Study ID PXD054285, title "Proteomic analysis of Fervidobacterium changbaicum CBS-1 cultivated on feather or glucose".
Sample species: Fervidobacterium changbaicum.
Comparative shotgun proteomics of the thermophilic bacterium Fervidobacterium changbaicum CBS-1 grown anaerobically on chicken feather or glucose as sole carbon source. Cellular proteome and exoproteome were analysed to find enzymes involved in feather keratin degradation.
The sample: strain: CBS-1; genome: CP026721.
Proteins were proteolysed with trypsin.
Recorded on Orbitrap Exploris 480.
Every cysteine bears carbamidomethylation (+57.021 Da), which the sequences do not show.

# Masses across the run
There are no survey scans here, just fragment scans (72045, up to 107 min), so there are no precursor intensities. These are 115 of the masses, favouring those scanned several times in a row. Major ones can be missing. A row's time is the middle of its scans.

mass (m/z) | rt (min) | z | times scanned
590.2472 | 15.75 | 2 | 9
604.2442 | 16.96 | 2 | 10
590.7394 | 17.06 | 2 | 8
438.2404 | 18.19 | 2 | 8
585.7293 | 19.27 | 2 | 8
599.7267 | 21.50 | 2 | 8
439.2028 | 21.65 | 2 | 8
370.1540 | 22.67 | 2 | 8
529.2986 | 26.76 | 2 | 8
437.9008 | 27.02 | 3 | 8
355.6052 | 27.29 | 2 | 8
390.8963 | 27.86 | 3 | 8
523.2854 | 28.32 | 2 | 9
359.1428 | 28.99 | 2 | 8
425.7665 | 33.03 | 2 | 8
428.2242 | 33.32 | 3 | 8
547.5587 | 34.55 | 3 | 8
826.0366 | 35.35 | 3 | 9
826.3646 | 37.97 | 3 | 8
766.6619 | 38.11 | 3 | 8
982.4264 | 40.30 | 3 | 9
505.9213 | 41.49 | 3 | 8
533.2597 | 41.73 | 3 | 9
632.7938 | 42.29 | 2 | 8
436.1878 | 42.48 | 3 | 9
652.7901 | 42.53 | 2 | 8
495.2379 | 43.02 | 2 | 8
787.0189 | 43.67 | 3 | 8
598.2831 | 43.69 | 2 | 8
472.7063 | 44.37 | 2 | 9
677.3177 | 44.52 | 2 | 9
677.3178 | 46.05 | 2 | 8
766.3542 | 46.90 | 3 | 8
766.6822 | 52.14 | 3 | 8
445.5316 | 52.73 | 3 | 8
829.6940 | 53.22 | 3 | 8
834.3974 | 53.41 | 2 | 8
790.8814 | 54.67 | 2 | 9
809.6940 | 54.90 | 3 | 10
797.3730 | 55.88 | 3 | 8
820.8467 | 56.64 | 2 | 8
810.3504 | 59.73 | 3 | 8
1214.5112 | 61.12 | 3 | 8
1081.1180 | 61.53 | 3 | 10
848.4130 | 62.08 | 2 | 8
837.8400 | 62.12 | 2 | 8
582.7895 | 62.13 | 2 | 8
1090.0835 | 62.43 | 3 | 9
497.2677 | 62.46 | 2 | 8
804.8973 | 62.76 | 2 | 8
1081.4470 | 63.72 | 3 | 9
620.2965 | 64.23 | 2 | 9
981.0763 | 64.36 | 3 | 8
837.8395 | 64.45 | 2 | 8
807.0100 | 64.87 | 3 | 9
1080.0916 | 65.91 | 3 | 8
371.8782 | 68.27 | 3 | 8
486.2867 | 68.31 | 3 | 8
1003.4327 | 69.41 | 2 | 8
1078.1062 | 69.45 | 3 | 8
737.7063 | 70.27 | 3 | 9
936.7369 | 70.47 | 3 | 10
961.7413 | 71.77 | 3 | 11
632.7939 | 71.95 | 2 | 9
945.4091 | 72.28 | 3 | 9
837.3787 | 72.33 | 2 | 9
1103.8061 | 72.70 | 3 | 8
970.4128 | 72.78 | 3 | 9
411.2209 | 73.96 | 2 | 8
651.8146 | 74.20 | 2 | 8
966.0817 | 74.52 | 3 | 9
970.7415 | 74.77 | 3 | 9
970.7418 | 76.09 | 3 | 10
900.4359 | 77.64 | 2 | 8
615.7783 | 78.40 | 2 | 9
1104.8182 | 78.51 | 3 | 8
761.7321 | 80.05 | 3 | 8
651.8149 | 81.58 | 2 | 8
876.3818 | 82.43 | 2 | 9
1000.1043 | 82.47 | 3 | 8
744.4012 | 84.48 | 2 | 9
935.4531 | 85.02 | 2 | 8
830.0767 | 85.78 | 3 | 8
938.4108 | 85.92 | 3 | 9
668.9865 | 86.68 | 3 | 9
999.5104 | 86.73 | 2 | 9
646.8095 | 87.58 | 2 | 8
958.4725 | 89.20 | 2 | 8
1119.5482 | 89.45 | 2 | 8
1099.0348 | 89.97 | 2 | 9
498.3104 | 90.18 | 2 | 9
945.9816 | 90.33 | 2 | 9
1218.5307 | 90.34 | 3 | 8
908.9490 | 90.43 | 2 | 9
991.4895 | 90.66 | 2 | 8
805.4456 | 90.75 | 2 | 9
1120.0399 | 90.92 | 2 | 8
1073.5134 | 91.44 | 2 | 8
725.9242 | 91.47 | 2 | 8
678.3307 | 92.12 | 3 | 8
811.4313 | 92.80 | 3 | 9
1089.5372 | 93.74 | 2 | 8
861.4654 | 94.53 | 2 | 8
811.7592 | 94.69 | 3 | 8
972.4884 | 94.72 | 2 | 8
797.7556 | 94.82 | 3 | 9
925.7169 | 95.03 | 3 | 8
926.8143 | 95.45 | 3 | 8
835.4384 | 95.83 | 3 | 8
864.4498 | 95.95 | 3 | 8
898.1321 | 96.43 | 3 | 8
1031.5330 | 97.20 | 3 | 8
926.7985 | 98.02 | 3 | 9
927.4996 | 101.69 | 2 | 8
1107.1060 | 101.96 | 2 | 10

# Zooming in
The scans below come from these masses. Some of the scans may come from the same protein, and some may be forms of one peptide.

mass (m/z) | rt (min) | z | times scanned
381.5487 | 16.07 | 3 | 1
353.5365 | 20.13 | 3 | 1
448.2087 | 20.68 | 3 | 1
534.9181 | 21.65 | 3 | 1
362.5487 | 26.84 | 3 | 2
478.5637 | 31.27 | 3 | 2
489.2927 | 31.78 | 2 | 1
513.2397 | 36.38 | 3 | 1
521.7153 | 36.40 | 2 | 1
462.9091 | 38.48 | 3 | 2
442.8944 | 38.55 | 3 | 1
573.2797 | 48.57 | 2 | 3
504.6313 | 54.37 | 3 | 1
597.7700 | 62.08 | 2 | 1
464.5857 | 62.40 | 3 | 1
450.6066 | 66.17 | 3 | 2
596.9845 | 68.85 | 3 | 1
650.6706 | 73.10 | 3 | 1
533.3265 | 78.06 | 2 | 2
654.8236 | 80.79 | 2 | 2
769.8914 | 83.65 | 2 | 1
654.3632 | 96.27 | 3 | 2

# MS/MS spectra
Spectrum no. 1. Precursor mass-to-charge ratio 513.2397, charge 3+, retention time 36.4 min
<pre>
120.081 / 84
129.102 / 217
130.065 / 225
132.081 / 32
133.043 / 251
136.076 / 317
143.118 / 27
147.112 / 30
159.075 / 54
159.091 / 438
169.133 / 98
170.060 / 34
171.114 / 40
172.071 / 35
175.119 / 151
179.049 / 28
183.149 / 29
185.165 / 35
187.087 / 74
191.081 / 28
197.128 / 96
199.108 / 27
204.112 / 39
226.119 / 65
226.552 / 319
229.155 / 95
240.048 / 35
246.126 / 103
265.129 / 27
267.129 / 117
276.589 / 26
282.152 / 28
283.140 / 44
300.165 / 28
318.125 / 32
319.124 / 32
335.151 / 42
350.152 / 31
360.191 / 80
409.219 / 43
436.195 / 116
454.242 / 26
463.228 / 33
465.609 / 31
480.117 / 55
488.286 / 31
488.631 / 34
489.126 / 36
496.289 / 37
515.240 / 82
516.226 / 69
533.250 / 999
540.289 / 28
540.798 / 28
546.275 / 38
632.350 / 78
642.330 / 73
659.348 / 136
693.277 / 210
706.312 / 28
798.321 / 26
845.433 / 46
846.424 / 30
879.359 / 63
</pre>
Explained peaks: Imm-C(cam) 133.043 | Imm-Y 136.076 | Imm-W 159.091 | internal-PV-CO 169.133 | internal-PT-CO 171.114 | b2 172.071 | y1 175.119 | internal-PV 197.128 | internal-PT 199.108 | y4²⁺ 267.129 | b3-H2O 282.152 | b3-NH3 283.140 | b3 300.165 | y2-NH3 318.125 | y2 335.151 | internal-YW 350.152 | internal-PVY 360.191 | y3 436.195 | internal-KPVY 488.286 | b5 496.289 | y4-H2O 515.240 | y4-NH3 516.226 | y4 533.250 | b6-NH3 642.330 | b6 659.348 | y5 693.277 | b7 845.433 | y6 879.359
Peptide candidates:
  GNKPVYWCPTCR | confident
Source protein: Isoleucine--tRNA ligase (ileS, A0ABX5QSI5)

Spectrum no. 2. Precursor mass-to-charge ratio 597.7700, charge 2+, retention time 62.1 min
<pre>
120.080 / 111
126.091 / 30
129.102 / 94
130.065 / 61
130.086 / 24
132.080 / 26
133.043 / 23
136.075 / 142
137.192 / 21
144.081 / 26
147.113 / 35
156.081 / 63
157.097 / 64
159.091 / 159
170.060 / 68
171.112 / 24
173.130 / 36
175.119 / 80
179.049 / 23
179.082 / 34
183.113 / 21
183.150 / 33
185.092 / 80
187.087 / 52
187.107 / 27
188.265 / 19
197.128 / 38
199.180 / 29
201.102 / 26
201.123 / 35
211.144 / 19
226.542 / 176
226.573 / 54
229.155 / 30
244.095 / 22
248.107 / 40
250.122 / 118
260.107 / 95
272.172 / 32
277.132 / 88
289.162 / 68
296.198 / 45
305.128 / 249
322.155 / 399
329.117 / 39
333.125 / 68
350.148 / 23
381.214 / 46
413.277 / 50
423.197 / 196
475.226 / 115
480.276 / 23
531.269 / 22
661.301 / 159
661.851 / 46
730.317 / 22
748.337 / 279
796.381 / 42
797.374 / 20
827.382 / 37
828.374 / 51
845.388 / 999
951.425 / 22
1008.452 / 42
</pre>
Explained peaks: Imm-Y 136.075 | internal-PS-CO 157.097 | Imm-W 159.091 | y1 175.119 | internal-PS 185.092 | y2 289.162 | a2 322.155 | b2 350.148 | y7²⁺ 423.197 | y4 475.226 | y5 661.301 | y6-H2O 730.317 | y6 748.337 | y7-H2O 827.382 | y7 845.388 | y8 1008.452
Peptide candidates:
  WYPSWGENR | confident
Source protein: Isoleucine--tRNA ligase (ileS, A0ABX5QSI5)

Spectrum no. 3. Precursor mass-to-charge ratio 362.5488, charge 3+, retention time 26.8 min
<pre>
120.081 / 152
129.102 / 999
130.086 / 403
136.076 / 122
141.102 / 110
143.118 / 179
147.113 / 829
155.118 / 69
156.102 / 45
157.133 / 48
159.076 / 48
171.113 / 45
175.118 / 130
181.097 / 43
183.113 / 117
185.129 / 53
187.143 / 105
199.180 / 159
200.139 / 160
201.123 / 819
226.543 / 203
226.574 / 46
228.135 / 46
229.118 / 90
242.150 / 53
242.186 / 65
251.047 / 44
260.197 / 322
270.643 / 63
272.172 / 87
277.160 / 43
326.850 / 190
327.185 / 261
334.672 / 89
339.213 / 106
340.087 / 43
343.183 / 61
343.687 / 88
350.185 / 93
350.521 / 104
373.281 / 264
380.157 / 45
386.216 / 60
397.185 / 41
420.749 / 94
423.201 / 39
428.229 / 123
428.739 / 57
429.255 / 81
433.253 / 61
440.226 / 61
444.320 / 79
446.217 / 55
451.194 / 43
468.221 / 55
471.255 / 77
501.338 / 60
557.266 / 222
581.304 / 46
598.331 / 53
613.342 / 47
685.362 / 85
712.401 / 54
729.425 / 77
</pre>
Explained peaks: y1-H2O 129.102 | y1-NH3 130.086 | y1 147.113 | y3²⁺ 187.143 | a2 201.123 | b2 229.118 | internal-GAL 242.150 | y2-H2O 242.186 | y2 260.197 | y3 373.281 | y8-NH3²⁺ 420.749 | y4 444.320 | b4 471.255 | y5 501.338 | y7-NH3 712.401 | y7 729.425
Peptide candidates:
  DLKNNGALIK | confident
Source protein: Isoleucine--tRNA ligase (ileS, A0ABX5QSI5)

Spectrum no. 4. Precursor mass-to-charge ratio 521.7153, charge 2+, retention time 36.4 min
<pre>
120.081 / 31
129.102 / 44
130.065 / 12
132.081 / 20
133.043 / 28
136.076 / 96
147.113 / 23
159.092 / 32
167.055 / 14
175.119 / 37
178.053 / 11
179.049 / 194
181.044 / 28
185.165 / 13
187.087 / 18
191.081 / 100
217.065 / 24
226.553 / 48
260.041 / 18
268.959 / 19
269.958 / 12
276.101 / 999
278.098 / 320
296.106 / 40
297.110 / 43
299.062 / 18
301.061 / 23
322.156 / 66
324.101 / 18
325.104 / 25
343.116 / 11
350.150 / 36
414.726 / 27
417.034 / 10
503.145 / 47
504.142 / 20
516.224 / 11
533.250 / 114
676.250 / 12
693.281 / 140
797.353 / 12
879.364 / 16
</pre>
Compared with scan 1, the neutral mass is about 495.28 Da lighter. Shared peaks include scan 1's y1, y4, y5 and y6. Moved by the same mass: that scan's b7 to 350.150 (b2 here).
Explained peaks: Imm-C(cam) 133.043 | Imm-Y 136.076 | Imm-W 159.092 | y1 175.119 | a2 322.156 | b2 350.150 | y4-NH3 516.224 | y4 533.250 | y5-NH3 676.250 | y5 693.281 | y6 879.364
Peptide candidates:
  YWCPTCR | fairly confident
Source protein: Isoleucine--tRNA ligase (ileS, A0ABX5QSI5)

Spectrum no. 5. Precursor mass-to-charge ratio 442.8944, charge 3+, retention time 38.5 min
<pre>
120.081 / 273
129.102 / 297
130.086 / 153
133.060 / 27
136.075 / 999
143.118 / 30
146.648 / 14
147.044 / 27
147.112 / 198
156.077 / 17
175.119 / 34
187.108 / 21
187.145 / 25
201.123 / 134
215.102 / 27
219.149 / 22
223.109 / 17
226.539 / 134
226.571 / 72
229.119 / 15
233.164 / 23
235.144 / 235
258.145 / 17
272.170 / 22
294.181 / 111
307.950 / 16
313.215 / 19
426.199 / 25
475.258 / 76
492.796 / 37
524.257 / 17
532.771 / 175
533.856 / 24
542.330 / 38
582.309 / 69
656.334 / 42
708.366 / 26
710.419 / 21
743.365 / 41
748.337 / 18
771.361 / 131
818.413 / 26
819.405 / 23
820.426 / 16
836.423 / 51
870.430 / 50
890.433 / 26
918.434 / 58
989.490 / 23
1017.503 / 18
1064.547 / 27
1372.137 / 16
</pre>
Explained peaks: Imm-F 120.081 | y1-H2O 129.102 | y1-NH3 130.086 | Imm-Y 136.075 | y1 147.112 | internal-VD-CO 187.108 | internal-DI-CO 201.123 | internal-VD 215.102 | internal-DI 229.119 | a2 235.144 | y2 294.181 | y7²⁺ 475.258 | y8-NH3²⁺ 524.257 | y8²⁺ 532.771 | y9²⁺ 582.309 | y5 708.366 | y6-H2O 818.413 | y6-NH3 819.405 | y6 836.423
Peptide candidates:
  YVDIQREEFK | confident
Source protein: Isoleucine--tRNA ligase (ileS, A0ABX5QSI5)

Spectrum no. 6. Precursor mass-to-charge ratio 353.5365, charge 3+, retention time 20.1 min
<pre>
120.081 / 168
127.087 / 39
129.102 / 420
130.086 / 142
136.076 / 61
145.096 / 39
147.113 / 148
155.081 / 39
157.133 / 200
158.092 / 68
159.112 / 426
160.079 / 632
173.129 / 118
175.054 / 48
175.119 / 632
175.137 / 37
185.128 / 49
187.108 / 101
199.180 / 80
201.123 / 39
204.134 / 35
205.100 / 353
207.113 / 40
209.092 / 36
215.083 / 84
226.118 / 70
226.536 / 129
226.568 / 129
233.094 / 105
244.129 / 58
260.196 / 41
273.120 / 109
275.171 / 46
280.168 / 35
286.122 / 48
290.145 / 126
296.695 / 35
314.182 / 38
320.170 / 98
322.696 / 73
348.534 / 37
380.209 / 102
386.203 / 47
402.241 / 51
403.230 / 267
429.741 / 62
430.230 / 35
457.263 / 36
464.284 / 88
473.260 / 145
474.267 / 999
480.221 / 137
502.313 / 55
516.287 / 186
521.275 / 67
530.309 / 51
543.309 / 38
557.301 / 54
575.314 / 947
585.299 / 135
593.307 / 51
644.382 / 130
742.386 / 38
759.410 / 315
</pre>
Explained peaks: y1-NH3 158.092 | a2 173.129 | y1 175.119 | b2 201.123 | y5-NH3²⁺ 314.182 | y5²⁺ 322.696 | y6²⁺ 380.209 | b7²⁺ 386.203 | y3 402.241 | y7²⁺ 429.741 | internal-SVDK 430.230 | y8²⁺ 473.260 | y4 516.287 | b5 543.309 | y5 644.382 | y6-NH3 742.386 | y6 759.410
Peptide candidates:
  ISVDKNNLR | confident
Source protein: Isoleucine--tRNA ligase (ileS, A0ABX5QSI5)

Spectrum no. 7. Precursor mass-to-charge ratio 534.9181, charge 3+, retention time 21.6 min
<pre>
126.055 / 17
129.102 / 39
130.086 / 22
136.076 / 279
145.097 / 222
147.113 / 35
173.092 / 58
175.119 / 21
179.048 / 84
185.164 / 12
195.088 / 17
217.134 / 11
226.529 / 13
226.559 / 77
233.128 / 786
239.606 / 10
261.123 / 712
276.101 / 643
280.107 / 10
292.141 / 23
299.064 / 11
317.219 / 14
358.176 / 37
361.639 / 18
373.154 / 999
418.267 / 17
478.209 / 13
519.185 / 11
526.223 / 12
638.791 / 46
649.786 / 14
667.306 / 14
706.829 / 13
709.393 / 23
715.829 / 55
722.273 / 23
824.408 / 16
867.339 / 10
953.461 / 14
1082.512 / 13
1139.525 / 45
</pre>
Explained peaks: y1-H2O 129.102 | y1-NH3 130.086 | Imm-Y 136.076 | a2 145.097 | y1 147.113 | b2 173.092 | b6²⁺ 261.123 | internal-PGH 292.141 | y3 317.219 | y4 418.267 | internal-PGHGE 478.209 | y11²⁺ 638.791 | y12²⁺ 667.306 | y13-H2O²⁺ 706.829 | y6 709.393 | y13²⁺ 715.829 | y7 824.408 | y8 953.461 | y9 1082.512 | y10 1139.525
Peptide candidates:
  TAPGHGEEDYQTGLK | confident
Source protein: Isoleucine--tRNA ligase (ileS, A0ABX5QSI5)

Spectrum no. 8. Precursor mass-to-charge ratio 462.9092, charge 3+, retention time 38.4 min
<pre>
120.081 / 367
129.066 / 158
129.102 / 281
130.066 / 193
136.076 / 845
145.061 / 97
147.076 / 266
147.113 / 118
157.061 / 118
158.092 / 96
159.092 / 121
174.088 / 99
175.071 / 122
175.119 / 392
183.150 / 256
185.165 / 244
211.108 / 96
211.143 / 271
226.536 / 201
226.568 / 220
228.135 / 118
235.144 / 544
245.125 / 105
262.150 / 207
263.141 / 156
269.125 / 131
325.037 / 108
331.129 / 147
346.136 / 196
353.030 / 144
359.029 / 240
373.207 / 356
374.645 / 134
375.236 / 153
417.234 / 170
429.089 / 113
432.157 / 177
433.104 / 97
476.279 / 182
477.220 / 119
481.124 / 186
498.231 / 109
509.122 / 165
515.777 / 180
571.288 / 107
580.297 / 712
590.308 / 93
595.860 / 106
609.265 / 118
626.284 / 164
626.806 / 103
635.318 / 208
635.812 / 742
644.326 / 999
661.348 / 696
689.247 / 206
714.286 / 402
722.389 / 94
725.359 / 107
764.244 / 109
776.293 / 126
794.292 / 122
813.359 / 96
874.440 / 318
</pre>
Explained peaks: y1-NH3 158.092 | Imm-W 159.092 | y1 175.119 | b2-NH3 211.108 | b2 228.135 | y2-NH3 245.125 | y2 262.150 | y3 375.236 | y4 476.279 | b8-NH3²⁺ 498.231 | y8²⁺ 515.777 | y9-H2O²⁺ 571.288 | y9²⁺ 580.297 | y10-H2O²⁺ 635.318 | y10-NH3²⁺ 635.812 | y10²⁺ 644.326 | b6 725.359 | y7 874.440
Peptide candidates:
  VQERPDWTISR | confident
Source protein: Isoleucine--tRNA ligase (ileS, A0ABX5QSI5)

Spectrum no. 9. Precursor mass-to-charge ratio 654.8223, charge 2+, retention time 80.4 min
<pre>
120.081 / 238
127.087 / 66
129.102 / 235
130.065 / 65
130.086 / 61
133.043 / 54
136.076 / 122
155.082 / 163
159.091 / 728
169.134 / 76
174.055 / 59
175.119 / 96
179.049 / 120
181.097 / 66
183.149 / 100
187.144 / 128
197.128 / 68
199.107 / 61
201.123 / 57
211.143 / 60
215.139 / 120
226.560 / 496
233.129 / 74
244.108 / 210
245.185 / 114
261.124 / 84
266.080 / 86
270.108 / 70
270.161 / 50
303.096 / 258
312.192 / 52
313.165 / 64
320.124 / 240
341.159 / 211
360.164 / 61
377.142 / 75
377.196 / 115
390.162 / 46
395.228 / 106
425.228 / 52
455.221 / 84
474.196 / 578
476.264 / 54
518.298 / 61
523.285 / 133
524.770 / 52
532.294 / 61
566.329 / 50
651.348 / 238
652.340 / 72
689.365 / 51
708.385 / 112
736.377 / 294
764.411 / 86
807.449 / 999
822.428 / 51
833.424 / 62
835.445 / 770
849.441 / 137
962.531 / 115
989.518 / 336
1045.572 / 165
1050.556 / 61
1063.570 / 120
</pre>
Explained peaks: Imm-Y 136.076 | Imm-W 159.091 | y2 320.124 | internal-PGW 341.159 | b3-NH3 360.164 | y3 377.142 | b3 377.196 | y4 474.196 | b4 476.264 | a6 708.385 | b6 736.377 | a7 807.449 | b7 835.445 | b9 989.518
Peptide candidates:
  GYRVPYVPGWD | confident
Source protein: Isoleucine--tRNA ligase (ileS, A0ABX5QSI5)

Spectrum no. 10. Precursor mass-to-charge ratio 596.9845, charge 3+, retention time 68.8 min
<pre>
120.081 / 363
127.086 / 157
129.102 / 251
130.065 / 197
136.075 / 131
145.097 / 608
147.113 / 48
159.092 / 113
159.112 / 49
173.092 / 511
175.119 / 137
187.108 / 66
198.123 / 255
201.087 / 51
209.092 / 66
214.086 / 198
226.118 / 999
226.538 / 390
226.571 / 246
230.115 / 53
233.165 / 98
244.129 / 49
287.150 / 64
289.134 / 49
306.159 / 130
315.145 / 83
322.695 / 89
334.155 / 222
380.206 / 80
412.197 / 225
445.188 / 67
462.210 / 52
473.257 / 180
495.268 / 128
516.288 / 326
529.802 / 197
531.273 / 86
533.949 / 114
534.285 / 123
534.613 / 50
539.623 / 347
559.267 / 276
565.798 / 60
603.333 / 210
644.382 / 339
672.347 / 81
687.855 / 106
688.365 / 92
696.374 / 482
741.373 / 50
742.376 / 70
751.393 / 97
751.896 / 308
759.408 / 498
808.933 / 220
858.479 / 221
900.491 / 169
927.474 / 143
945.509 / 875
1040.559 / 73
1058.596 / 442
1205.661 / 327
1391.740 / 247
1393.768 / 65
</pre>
Relative to scan 6, the neutral mass is about 730.34 Da heavier. Recurring here: that scan's y1, y4, y5, y5²⁺, y6, y6²⁺ and y8²⁺.
Explained peaks: Imm-F 120.081 | a2 145.097 | Imm-W 159.092 | internal-SV-CO 159.112 | b2 173.092 | y1 175.119 | internal-SV 187.108 | internal-PQ-CO 198.123 | internal-PQ 226.118 | internal-DK 244.129 | internal-QW-CO 287.150 | internal-WF-CO 306.159 | internal-QW 315.145 | y5²⁺ 322.695 | internal-WF 334.155 | y6²⁺ 380.206 | internal-PQW 412.197 | internal-QWF 462.210 | y8²⁺ 473.257 | y4 516.288 | y9²⁺ 529.802 | y13³⁺ 539.623 | internal-PQWF 559.267 | y10²⁺ 603.333 | y5 644.382 | internal-PQWFI 672.347 | y11-NH3²⁺ 687.855 | y11²⁺ 696.374 | y6-NH3 742.376 | y12-H2O²⁺ 751.393 | y12-NH3²⁺ 751.896 | y6 759.408 | y13²⁺ 808.933 | y7 858.479 | y8 945.509 | y9 1058.596 | y10 1205.661 | y11 1391.740
Peptide candidates:
  ATPQWFISVDKNNLR | confident
Source protein: Isoleucine--tRNA ligase (ileS, A0ABX5QSI5)

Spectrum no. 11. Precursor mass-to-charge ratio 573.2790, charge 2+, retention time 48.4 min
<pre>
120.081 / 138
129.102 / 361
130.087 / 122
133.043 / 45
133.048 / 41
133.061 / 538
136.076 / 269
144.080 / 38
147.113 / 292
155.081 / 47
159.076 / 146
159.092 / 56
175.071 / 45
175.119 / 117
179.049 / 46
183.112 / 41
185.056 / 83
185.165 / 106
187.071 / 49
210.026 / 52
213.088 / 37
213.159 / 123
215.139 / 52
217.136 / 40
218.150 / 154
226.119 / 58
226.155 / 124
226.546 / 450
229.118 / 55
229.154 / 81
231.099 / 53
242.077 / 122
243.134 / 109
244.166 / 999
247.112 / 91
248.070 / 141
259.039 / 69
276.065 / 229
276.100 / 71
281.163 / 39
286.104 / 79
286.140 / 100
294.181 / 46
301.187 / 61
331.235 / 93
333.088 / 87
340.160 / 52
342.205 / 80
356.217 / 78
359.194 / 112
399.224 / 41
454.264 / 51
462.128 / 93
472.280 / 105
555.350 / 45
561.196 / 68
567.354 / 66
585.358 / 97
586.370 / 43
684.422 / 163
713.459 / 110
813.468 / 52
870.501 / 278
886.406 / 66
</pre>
Explained peaks: y1-H2O 129.102 | y1-NH3 130.087 | Imm-C(cam) 133.043 | y1 147.113 | y2-H2O 226.155 | y2 244.166 | a2 248.070 | b2 276.065 | internal-GEV 286.140 | b3 333.088 | y3 359.194 | internal-GEVI 399.224 | y4-H2O 454.264 | b4 462.128 | y4 472.280 | b5 561.196 | y5-H2O 567.354 | y5 585.358 | y6 684.422 | y7 813.468 | y8 870.501
Peptide candidates:
  DCGEVILDPK | confident
Source protein: Isoleucine--tRNA ligase (ileS, A0ABX5QSI5)

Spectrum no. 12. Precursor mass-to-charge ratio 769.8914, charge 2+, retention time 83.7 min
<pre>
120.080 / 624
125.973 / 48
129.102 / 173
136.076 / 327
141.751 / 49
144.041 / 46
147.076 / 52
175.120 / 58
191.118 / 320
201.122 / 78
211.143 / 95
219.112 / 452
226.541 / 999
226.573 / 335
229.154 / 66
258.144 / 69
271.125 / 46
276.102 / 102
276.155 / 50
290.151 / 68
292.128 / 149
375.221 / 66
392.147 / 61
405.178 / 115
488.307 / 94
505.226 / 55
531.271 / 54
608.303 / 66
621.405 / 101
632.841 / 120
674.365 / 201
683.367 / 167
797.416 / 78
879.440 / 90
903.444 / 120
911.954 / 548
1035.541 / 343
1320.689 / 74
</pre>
Explained peaks: Imm-F 120.080 | y1-H2O 129.102 | a2 191.118 | b2 219.112 | y2-H2O 258.144 | y2 276.155 | b3 290.151 | y3 375.221 | internal-DFE 392.147 | b4 405.178 | y4 488.307 | internal-DFEI 505.226 | y7 879.440 | y9 1035.541 | y12 1320.689
Peptide candidates:
  FAADVGVDFEIVEK | confident
Source protein: Isoleucine--tRNA ligase (ileS, A0ABX5QSI5)

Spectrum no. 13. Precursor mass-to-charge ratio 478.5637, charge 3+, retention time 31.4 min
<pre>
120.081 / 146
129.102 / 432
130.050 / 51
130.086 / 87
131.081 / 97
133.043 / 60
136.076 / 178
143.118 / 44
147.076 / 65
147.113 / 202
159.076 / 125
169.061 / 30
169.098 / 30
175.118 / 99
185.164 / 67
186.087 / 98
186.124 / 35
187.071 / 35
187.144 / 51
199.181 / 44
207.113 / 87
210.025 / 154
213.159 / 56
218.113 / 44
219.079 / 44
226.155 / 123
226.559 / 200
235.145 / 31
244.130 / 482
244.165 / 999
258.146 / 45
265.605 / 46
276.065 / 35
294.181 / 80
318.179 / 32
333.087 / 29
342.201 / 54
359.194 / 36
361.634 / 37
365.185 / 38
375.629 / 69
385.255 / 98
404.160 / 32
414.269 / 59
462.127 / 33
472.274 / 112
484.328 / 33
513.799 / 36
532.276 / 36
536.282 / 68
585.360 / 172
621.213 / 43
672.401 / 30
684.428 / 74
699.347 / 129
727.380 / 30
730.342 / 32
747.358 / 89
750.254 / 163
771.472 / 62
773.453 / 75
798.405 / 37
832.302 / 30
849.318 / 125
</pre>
Relative to scan 11, this peptide measures about 288.13 Da heavier. Recurring here: scan 11's y1, y2, y3, y4, y5 and y6. Moved by the same mass: scan 11's b3 to 621.213 (b5 here), b4 to 750.254 (b6 here), b5 to 849.318 (b7 here).
Explained peaks: y1-H2O 129.102 | y1-NH3 130.086 | a1 133.043 | y1 147.113 | y2-H2O 226.155 | y2 244.165 | internal-DCG 333.087 | internal-EVI 342.201 | y3 359.194 | b6²⁺ 375.629 | b3 404.160 | internal-DCGE 462.127 | y4 472.274 | y5 585.360 | b5 621.213 | y6 684.428 | b6 750.254 | b7-NH3 832.302 | b7 849.318
Peptide candidates:
  CKDCGEVILDPK | confident
Source protein: Isoleucine--tRNA ligase (ileS, A0ABX5QSI5)

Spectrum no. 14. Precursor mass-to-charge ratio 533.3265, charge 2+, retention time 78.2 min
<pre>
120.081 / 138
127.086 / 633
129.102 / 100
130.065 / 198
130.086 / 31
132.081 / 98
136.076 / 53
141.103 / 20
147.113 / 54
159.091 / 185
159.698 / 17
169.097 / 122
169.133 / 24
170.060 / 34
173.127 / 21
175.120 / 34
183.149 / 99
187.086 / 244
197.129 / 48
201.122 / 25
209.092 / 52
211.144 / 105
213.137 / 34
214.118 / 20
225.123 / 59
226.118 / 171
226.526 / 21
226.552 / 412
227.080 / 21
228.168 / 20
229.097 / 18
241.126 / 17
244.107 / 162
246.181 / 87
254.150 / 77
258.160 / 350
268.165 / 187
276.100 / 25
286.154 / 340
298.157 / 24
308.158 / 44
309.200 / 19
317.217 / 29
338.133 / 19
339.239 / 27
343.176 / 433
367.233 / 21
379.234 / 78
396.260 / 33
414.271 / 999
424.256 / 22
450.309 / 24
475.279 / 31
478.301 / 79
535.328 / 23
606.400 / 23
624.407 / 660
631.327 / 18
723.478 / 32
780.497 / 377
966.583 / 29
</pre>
Explained peaks: y1-H2O 129.102 | y1-NH3 130.086 | internal-PA-CO 141.103 | y1 147.113 | Imm-W 159.091 | internal-PA 169.097 | internal-VP-CO 169.133 | internal-PI-CO 183.149 | internal-VP 197.129 | internal-PI 211.144 | y2-H2O 228.168 | internal-WG 244.107 | y2 246.181 | internal-GVP 254.150 | a2 258.160 | internal-PAV 268.165 | b2 286.154 | y3 317.217 | b3 343.176 | internal-GVPI 367.233 | internal-PIPA 379.234 | y4-H2O 396.260 | y4 414.271 | y9-NH3²⁺ 475.279 | internal-PIPAV 478.301 | y6 624.407 | y7 723.478 | y8 780.497 | y9 966.583
Peptide candidates:
  VWGVPIPAVK | confident
Source protein: Isoleucine--tRNA ligase (ileS, A0ABX5QSI5)

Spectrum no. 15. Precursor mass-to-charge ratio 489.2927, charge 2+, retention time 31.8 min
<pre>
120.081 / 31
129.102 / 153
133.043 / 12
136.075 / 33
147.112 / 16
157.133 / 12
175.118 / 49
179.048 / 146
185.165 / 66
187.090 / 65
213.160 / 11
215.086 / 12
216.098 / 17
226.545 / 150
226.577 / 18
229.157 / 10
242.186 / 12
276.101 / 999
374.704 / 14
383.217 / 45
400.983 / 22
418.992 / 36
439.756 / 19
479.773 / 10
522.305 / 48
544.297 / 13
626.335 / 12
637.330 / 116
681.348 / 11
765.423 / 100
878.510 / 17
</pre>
Explained peaks: Imm-F 120.081 | y1 175.118 | a2 185.165 | b2 213.160 | y6-NH3²⁺ 374.704 | y6²⁺ 383.217 | y7²⁺ 439.756 | y4 522.305 | y5 637.330 | y6 765.423 | y7 878.510
Peptide candidates:
  VLKDFVTR | confident
Source protein: Isoleucine--tRNA ligase (ileS, A0ABX5QSI5)

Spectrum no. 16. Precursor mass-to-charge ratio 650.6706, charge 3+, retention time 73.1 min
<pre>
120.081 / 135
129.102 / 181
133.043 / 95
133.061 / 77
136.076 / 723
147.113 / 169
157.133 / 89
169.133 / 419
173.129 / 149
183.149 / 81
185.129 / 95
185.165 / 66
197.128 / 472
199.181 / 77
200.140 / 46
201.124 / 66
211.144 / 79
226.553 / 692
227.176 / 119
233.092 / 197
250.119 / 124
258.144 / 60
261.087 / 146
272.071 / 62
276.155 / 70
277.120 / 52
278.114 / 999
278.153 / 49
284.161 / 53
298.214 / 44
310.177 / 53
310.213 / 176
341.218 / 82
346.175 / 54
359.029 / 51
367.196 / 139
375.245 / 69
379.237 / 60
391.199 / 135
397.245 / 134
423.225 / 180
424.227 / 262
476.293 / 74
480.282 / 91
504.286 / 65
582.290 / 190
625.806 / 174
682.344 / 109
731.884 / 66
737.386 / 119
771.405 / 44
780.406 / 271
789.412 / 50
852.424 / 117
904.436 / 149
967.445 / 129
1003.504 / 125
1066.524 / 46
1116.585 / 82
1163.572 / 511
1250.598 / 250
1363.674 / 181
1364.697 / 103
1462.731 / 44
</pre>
Explained peaks: Imm-F 120.081 | y1-H2O 129.102 | Imm-Y 136.076 | y1 147.113 | internal-PV-CO 169.133 | internal-LS-CO 173.129 | internal-LP-CO 183.149 | internal-PV 197.128 | internal-LS 201.124 | internal-LP 211.144 | a2 250.119 | b2-NH3 261.087 | b2 278.114 | internal-SPV 284.161 | internal-LPV 310.213 | b3 391.199 | internal-PVLS 397.245 | y10²⁺ 582.290 | y11²⁺ 625.806 | y12²⁺ 682.344 | y13²⁺ 731.884 | y6 737.386 | y14-H2O²⁺ 771.405 | y14²⁺ 780.406 | y7 852.424 | y8 967.445 | y9 1066.524 | y10 1163.572 | y11 1250.598 | y12 1363.674 | y13 1462.731
Peptide candidates:
  YNLPVLSPVDDEGRFTK | confident
Source protein: Isoleucine--tRNA ligase (ileS, A0ABX5QSI5)

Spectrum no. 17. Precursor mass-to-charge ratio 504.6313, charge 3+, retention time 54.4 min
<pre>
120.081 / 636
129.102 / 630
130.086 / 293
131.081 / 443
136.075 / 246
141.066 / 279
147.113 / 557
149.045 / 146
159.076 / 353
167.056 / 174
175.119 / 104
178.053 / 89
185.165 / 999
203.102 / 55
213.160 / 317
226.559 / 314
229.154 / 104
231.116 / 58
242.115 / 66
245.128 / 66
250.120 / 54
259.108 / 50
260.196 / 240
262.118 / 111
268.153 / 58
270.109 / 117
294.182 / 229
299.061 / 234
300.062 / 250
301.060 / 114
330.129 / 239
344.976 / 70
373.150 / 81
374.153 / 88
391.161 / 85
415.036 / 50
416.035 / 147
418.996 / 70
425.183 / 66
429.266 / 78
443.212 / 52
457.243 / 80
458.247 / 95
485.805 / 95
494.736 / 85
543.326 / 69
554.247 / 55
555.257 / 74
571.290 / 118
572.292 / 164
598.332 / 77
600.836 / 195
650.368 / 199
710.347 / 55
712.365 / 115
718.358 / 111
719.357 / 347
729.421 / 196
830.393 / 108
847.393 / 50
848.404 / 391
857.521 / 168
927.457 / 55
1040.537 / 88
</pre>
Compared with scan 3, this peptide measures about 426.25 Da heavier. The peaks in common include that scan's y1, y2 and y7.
Explained peaks: y1-H2O 129.102 | y1-NH3 130.086 | y1 147.113 | a2 185.165 | b2 213.160 | y2 260.196 | internal-VDD 330.129 | y8²⁺ 429.266 | internal-IVDD 443.212 | y9²⁺ 485.805 | y10²⁺ 543.326 | y11²⁺ 600.836 | y12²⁺ 650.368 | y7 729.421 | y8 857.521
Peptide candidates:
  VIVDDLKNNGALIK | confident
Source protein: Isoleucine--tRNA ligase (ileS, A0ABX5QSI5)

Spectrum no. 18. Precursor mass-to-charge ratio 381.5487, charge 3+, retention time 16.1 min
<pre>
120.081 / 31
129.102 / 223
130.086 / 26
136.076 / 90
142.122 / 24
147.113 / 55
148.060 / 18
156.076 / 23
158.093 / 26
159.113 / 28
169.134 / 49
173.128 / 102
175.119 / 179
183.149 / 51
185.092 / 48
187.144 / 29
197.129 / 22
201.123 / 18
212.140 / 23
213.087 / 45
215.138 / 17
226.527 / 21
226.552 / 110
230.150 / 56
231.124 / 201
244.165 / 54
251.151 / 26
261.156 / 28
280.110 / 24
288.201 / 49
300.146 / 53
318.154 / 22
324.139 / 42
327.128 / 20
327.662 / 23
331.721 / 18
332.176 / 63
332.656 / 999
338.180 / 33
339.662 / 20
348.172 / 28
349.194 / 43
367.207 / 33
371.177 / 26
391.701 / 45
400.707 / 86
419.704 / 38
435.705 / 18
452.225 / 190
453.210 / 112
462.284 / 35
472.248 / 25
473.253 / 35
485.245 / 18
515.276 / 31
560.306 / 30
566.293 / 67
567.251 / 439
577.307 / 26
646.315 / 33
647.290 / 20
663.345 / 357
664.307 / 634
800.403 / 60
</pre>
Explained peaks: Imm-Y 136.076 | y1-NH3 158.093 | y1 175.119 | a2 187.144 | b2-H2O 197.129 | b2 215.138 | y5²⁺ 332.176 | internal-TKH 367.207 | y6-H2O²⁺ 391.701 | y6²⁺ 400.707 | y3 453.210 | b4-H2O 462.284 | y8²⁺ 515.276 | y4 566.293 | y5-NH3 646.315 | y5 663.345 | y6 800.403
Peptide candidates:
  LTKHPLYDR | confident
Source protein: Isoleucine--tRNA ligase (ileS, A0ABX5QSI5)

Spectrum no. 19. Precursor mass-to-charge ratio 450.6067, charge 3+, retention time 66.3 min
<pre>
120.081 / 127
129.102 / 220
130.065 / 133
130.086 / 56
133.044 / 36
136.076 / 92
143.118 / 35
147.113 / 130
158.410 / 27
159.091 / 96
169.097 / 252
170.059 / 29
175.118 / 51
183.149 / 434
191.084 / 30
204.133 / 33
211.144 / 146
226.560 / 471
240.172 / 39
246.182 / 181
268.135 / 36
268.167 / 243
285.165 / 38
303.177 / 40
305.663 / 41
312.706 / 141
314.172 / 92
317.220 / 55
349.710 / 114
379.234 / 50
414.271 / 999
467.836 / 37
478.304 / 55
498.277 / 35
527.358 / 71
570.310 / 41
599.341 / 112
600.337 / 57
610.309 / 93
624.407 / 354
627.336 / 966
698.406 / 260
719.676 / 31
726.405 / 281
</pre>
Compared with scan 14, the neutral mass is about 284.16 Da heavier. Shared peaks include scan 14's y1, y2, y3, y4 and y6. Moved by the same mass: that scan's b2 to 570.310 (b4 here), b3 to 627.336 (b5 here).
Explained peaks: y1-H2O 129.102 | y1-NH3 130.086 | y1 147.113 | Imm-W 159.091 | internal-PA 169.097 | internal-PI-CO 183.149 | internal-PI 211.144 | y2 246.182 | internal-PAV 268.167 | b2 285.165 | b5-NH3²⁺ 305.663 | y6²⁺ 312.706 | b5²⁺ 314.172 | y3 317.220 | internal-PIPA 379.234 | y4 414.271 | internal-PIPAV 478.304 | y5 527.358 | b4 570.310 | a5 599.341 | b5-NH3 610.309 | y6 624.407 | b5 627.336 | a6 698.406 | b6 726.405
Peptide candidates:
  QRVWGVPIPAVK | confident
Source protein: Isoleucine--tRNA ligase (ileS, A0ABX5QSI5)

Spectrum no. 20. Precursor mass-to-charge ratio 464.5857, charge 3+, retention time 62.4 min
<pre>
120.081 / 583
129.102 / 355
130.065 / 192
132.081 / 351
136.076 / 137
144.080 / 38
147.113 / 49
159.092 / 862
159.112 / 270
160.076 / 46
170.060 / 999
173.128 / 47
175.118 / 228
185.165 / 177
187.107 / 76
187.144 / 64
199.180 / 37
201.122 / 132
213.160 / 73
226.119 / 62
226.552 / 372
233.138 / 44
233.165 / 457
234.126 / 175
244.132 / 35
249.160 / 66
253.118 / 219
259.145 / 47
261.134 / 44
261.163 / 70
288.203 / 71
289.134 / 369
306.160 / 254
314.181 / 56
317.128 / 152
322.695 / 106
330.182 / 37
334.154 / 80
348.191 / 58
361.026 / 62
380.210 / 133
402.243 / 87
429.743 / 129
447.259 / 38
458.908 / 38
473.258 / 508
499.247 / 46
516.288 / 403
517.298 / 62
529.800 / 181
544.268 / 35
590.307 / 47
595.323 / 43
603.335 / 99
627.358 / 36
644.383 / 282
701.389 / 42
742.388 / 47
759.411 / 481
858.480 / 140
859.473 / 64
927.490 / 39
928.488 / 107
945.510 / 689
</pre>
Compared with scan 6, this peptide measures about 333.15 Da heavier. Shared peaks include scan 6's y3, y4, y5, y5²⁺, y6, y6²⁺, y7²⁺ and y8²⁺.
Explained peaks: Imm-F 120.081 | Imm-W 159.092 | internal-SV-CO 159.112 | internal-IS-CO 173.128 | y1 175.118 | internal-SV 187.107 | internal-IS 201.122 | y2 288.203 | a2 306.160 | y5-NH3²⁺ 314.181 | y5²⁺ 322.695 | internal-FIS-H2O 330.182 | b2 334.154 | internal-FIS 348.191 | y6²⁺ 380.210 | y3 402.243 | y7²⁺ 429.743 | internal-FISV 447.259 | precursor-NH3³⁺ 458.908 | y8²⁺ 473.258 | y4 516.288 | y9²⁺ 529.800 | b9-NH3²⁺ 544.268 | y10²⁺ 603.335 | y5-NH3 627.358 | y5 644.383 | y6-NH3 742.388 | y6 759.411 | y7 858.480 | y8-NH3 928.488 | y8 945.510
Peptide candidates:
  WFISVDKNNLR | confident
Source protein: Isoleucine--tRNA ligase (ileS, A0ABX5QSI5)

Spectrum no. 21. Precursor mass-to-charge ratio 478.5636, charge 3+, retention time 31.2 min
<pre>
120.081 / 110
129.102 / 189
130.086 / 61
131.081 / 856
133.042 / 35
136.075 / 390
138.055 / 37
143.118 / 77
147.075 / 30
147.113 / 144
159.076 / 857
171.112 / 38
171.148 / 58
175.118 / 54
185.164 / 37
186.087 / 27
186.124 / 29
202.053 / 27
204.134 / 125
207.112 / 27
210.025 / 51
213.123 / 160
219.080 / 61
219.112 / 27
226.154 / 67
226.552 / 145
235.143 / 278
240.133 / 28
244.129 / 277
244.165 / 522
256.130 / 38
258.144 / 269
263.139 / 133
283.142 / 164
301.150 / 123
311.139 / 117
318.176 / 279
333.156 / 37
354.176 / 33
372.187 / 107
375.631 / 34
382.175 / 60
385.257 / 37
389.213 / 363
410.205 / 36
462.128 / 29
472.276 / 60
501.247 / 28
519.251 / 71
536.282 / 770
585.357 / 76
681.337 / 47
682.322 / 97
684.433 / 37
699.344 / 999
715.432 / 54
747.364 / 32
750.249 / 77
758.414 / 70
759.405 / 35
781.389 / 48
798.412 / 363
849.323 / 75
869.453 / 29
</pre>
The same precursor as scan 13 and at about the same time. Recurring here: that scan's b6, b6²⁺, b7, y1, y2, y4, y5 and y6.
Explained peaks: y1-H2O 129.102 | y1-NH3 130.086 | a1 133.042 | y1 147.113 | y2-H2O 226.154 | y2 244.165 | b6²⁺ 375.631 | y4 472.276 | y5 585.357 | y6 684.433 | b6 750.249 | b7 849.323
Peptide candidates:
  CKDCGEVILDPK | fairly confident
Source protein: Isoleucine--tRNA ligase (ileS, A0ABX5QSI5)

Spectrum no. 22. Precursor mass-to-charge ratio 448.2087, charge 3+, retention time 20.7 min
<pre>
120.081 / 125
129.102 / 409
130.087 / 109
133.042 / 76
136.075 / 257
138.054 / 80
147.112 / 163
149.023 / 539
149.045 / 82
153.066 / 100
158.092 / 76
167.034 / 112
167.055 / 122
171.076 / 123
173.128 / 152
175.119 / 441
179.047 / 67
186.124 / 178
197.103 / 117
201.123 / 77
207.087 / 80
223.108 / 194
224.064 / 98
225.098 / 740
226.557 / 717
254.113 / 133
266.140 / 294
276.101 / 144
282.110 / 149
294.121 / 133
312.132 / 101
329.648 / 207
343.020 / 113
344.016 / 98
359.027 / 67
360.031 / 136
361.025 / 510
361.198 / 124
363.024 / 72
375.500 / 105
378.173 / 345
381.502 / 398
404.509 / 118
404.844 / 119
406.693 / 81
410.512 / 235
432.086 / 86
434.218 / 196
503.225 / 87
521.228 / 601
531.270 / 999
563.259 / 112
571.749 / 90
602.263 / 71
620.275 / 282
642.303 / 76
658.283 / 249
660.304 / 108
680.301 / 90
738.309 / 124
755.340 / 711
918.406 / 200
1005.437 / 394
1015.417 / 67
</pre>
Explained peaks: Imm-C(cam) 133.042 | Imm-Y 136.075 | y1-NH3 158.092 | a2 173.128 | y1 175.119 | b2 201.123 | internal-SHS-H2O 294.121 | internal-SHS 312.132 | y4²⁺ 329.648 | y2 361.198 | y5²⁺ 378.173 | y8³⁺ 381.502 | y9³⁺ 410.512 | y7²⁺ 503.225 | y3 521.228 | y8²⁺ 571.749 | y4 658.283 | y5-NH3 738.309 | y5 755.340 | y6 918.406 | y7 1005.437
Peptide candidates:
  ISHSYPHCWR | confident
Source protein: Isoleucine--tRNA ligase (ileS, A0ABX5QSI5)

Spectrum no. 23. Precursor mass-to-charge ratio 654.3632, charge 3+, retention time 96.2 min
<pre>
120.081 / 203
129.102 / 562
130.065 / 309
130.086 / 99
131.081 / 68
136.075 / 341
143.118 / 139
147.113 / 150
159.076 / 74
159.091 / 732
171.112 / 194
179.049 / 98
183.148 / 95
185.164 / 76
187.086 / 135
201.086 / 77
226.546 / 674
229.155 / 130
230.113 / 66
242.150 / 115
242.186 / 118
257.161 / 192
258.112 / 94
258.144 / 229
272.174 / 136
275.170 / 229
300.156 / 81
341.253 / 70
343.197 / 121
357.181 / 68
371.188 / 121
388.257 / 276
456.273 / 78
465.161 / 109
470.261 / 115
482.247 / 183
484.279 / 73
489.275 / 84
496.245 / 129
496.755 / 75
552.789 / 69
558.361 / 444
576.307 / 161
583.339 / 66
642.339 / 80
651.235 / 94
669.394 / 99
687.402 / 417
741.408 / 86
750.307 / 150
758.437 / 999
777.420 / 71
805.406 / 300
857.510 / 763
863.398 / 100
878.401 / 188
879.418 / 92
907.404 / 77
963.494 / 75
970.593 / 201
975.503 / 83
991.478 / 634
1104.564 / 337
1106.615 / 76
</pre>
Explained peaks: y1-H2O 129.102 | y1-NH3 130.086 | Imm-Y 136.075 | internal-VA-CO 143.118 | y1 147.113 | Imm-W 159.091 | internal-VA 171.112 | internal-AE 201.086 | internal-LQ 242.150 | b2 242.186 | y2-H2O 257.161 | y2-NH3 258.144 | y2 275.170 | internal-VAE 300.156 | b3 341.253 | internal-KVD 343.197 | internal-AEGL 371.188 | y3 388.257 | b4 456.273 | internal-DGEY 465.161 | b8²⁺ 496.245 | b9²⁺ 552.789 | y5 558.361 | b6 642.339 | y6-H2O 669.394 | y6 687.402 | y7-NH3 741.408 | y7 758.437 | b7 805.406 | y8 857.510 | a8 963.494 | y9 970.593 | b8 991.478 | b9 1104.564
Peptide candidates:
  IKVDGEYWIVAEGLLQK | confident
Source protein: Isoleucine--tRNA ligase (ileS, A0ABX5QSI5)

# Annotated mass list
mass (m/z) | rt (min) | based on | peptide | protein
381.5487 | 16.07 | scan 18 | LTKHPLYDR | ileS
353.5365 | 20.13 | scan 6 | ISVDKNNLR | ileS
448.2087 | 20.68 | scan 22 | ISHSYPHCWR | ileS
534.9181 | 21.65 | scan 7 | TAPGHGEEDYQTGLK | ileS
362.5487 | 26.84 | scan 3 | DLKNNGALIK | ileS
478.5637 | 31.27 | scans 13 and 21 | CKDCGEVILDPK | ileS
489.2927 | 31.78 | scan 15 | VLKDFVTR | ileS
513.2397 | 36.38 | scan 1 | GNKPVYWCPTCR | ileS
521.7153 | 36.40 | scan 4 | YWCPTCR | ileS
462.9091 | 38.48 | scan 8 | VQERPDWTISR | ileS
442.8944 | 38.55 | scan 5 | YVDIQREEFK | ileS
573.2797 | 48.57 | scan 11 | DCGEVILDPK | ileS
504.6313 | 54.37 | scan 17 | VIVDDLKNNGALIK | ileS
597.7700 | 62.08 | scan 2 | WYPSWGENR | ileS
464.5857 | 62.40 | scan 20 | WFISVDKNNLR | ileS
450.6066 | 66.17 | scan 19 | QRVWGVPIPAVK | ileS
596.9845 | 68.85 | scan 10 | ATPQWFISVDKNNLR | ileS
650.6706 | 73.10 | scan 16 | YNLPVLSPVDDEGRFTK | ileS
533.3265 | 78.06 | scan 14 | VWGVPIPAVK | ileS
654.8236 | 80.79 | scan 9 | GYRVPYVPGWD | ileS
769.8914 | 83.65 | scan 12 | FAADVGVDFEIVEK | ileS
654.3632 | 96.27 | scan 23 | IKVDGEYWIVAEGLLQK | ileS

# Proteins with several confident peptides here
- Scans 1, 2, 3, 4, 5, 6, 7, 8, 9, 10, 11, 12, 13, 14, 15, 16, 17, 18, 19, 20, 21, 22 and 23: 22 peptides of Isoleucine--tRNA ligase (ileS, A0ABX5QSI5). These scans cover residues 72-79, 85-95, 132-141, 180-191, 250-280, 290-298, 319-350, 366-379, 383-392, 401-415, 427-435 and 440-474 of its 912 residues.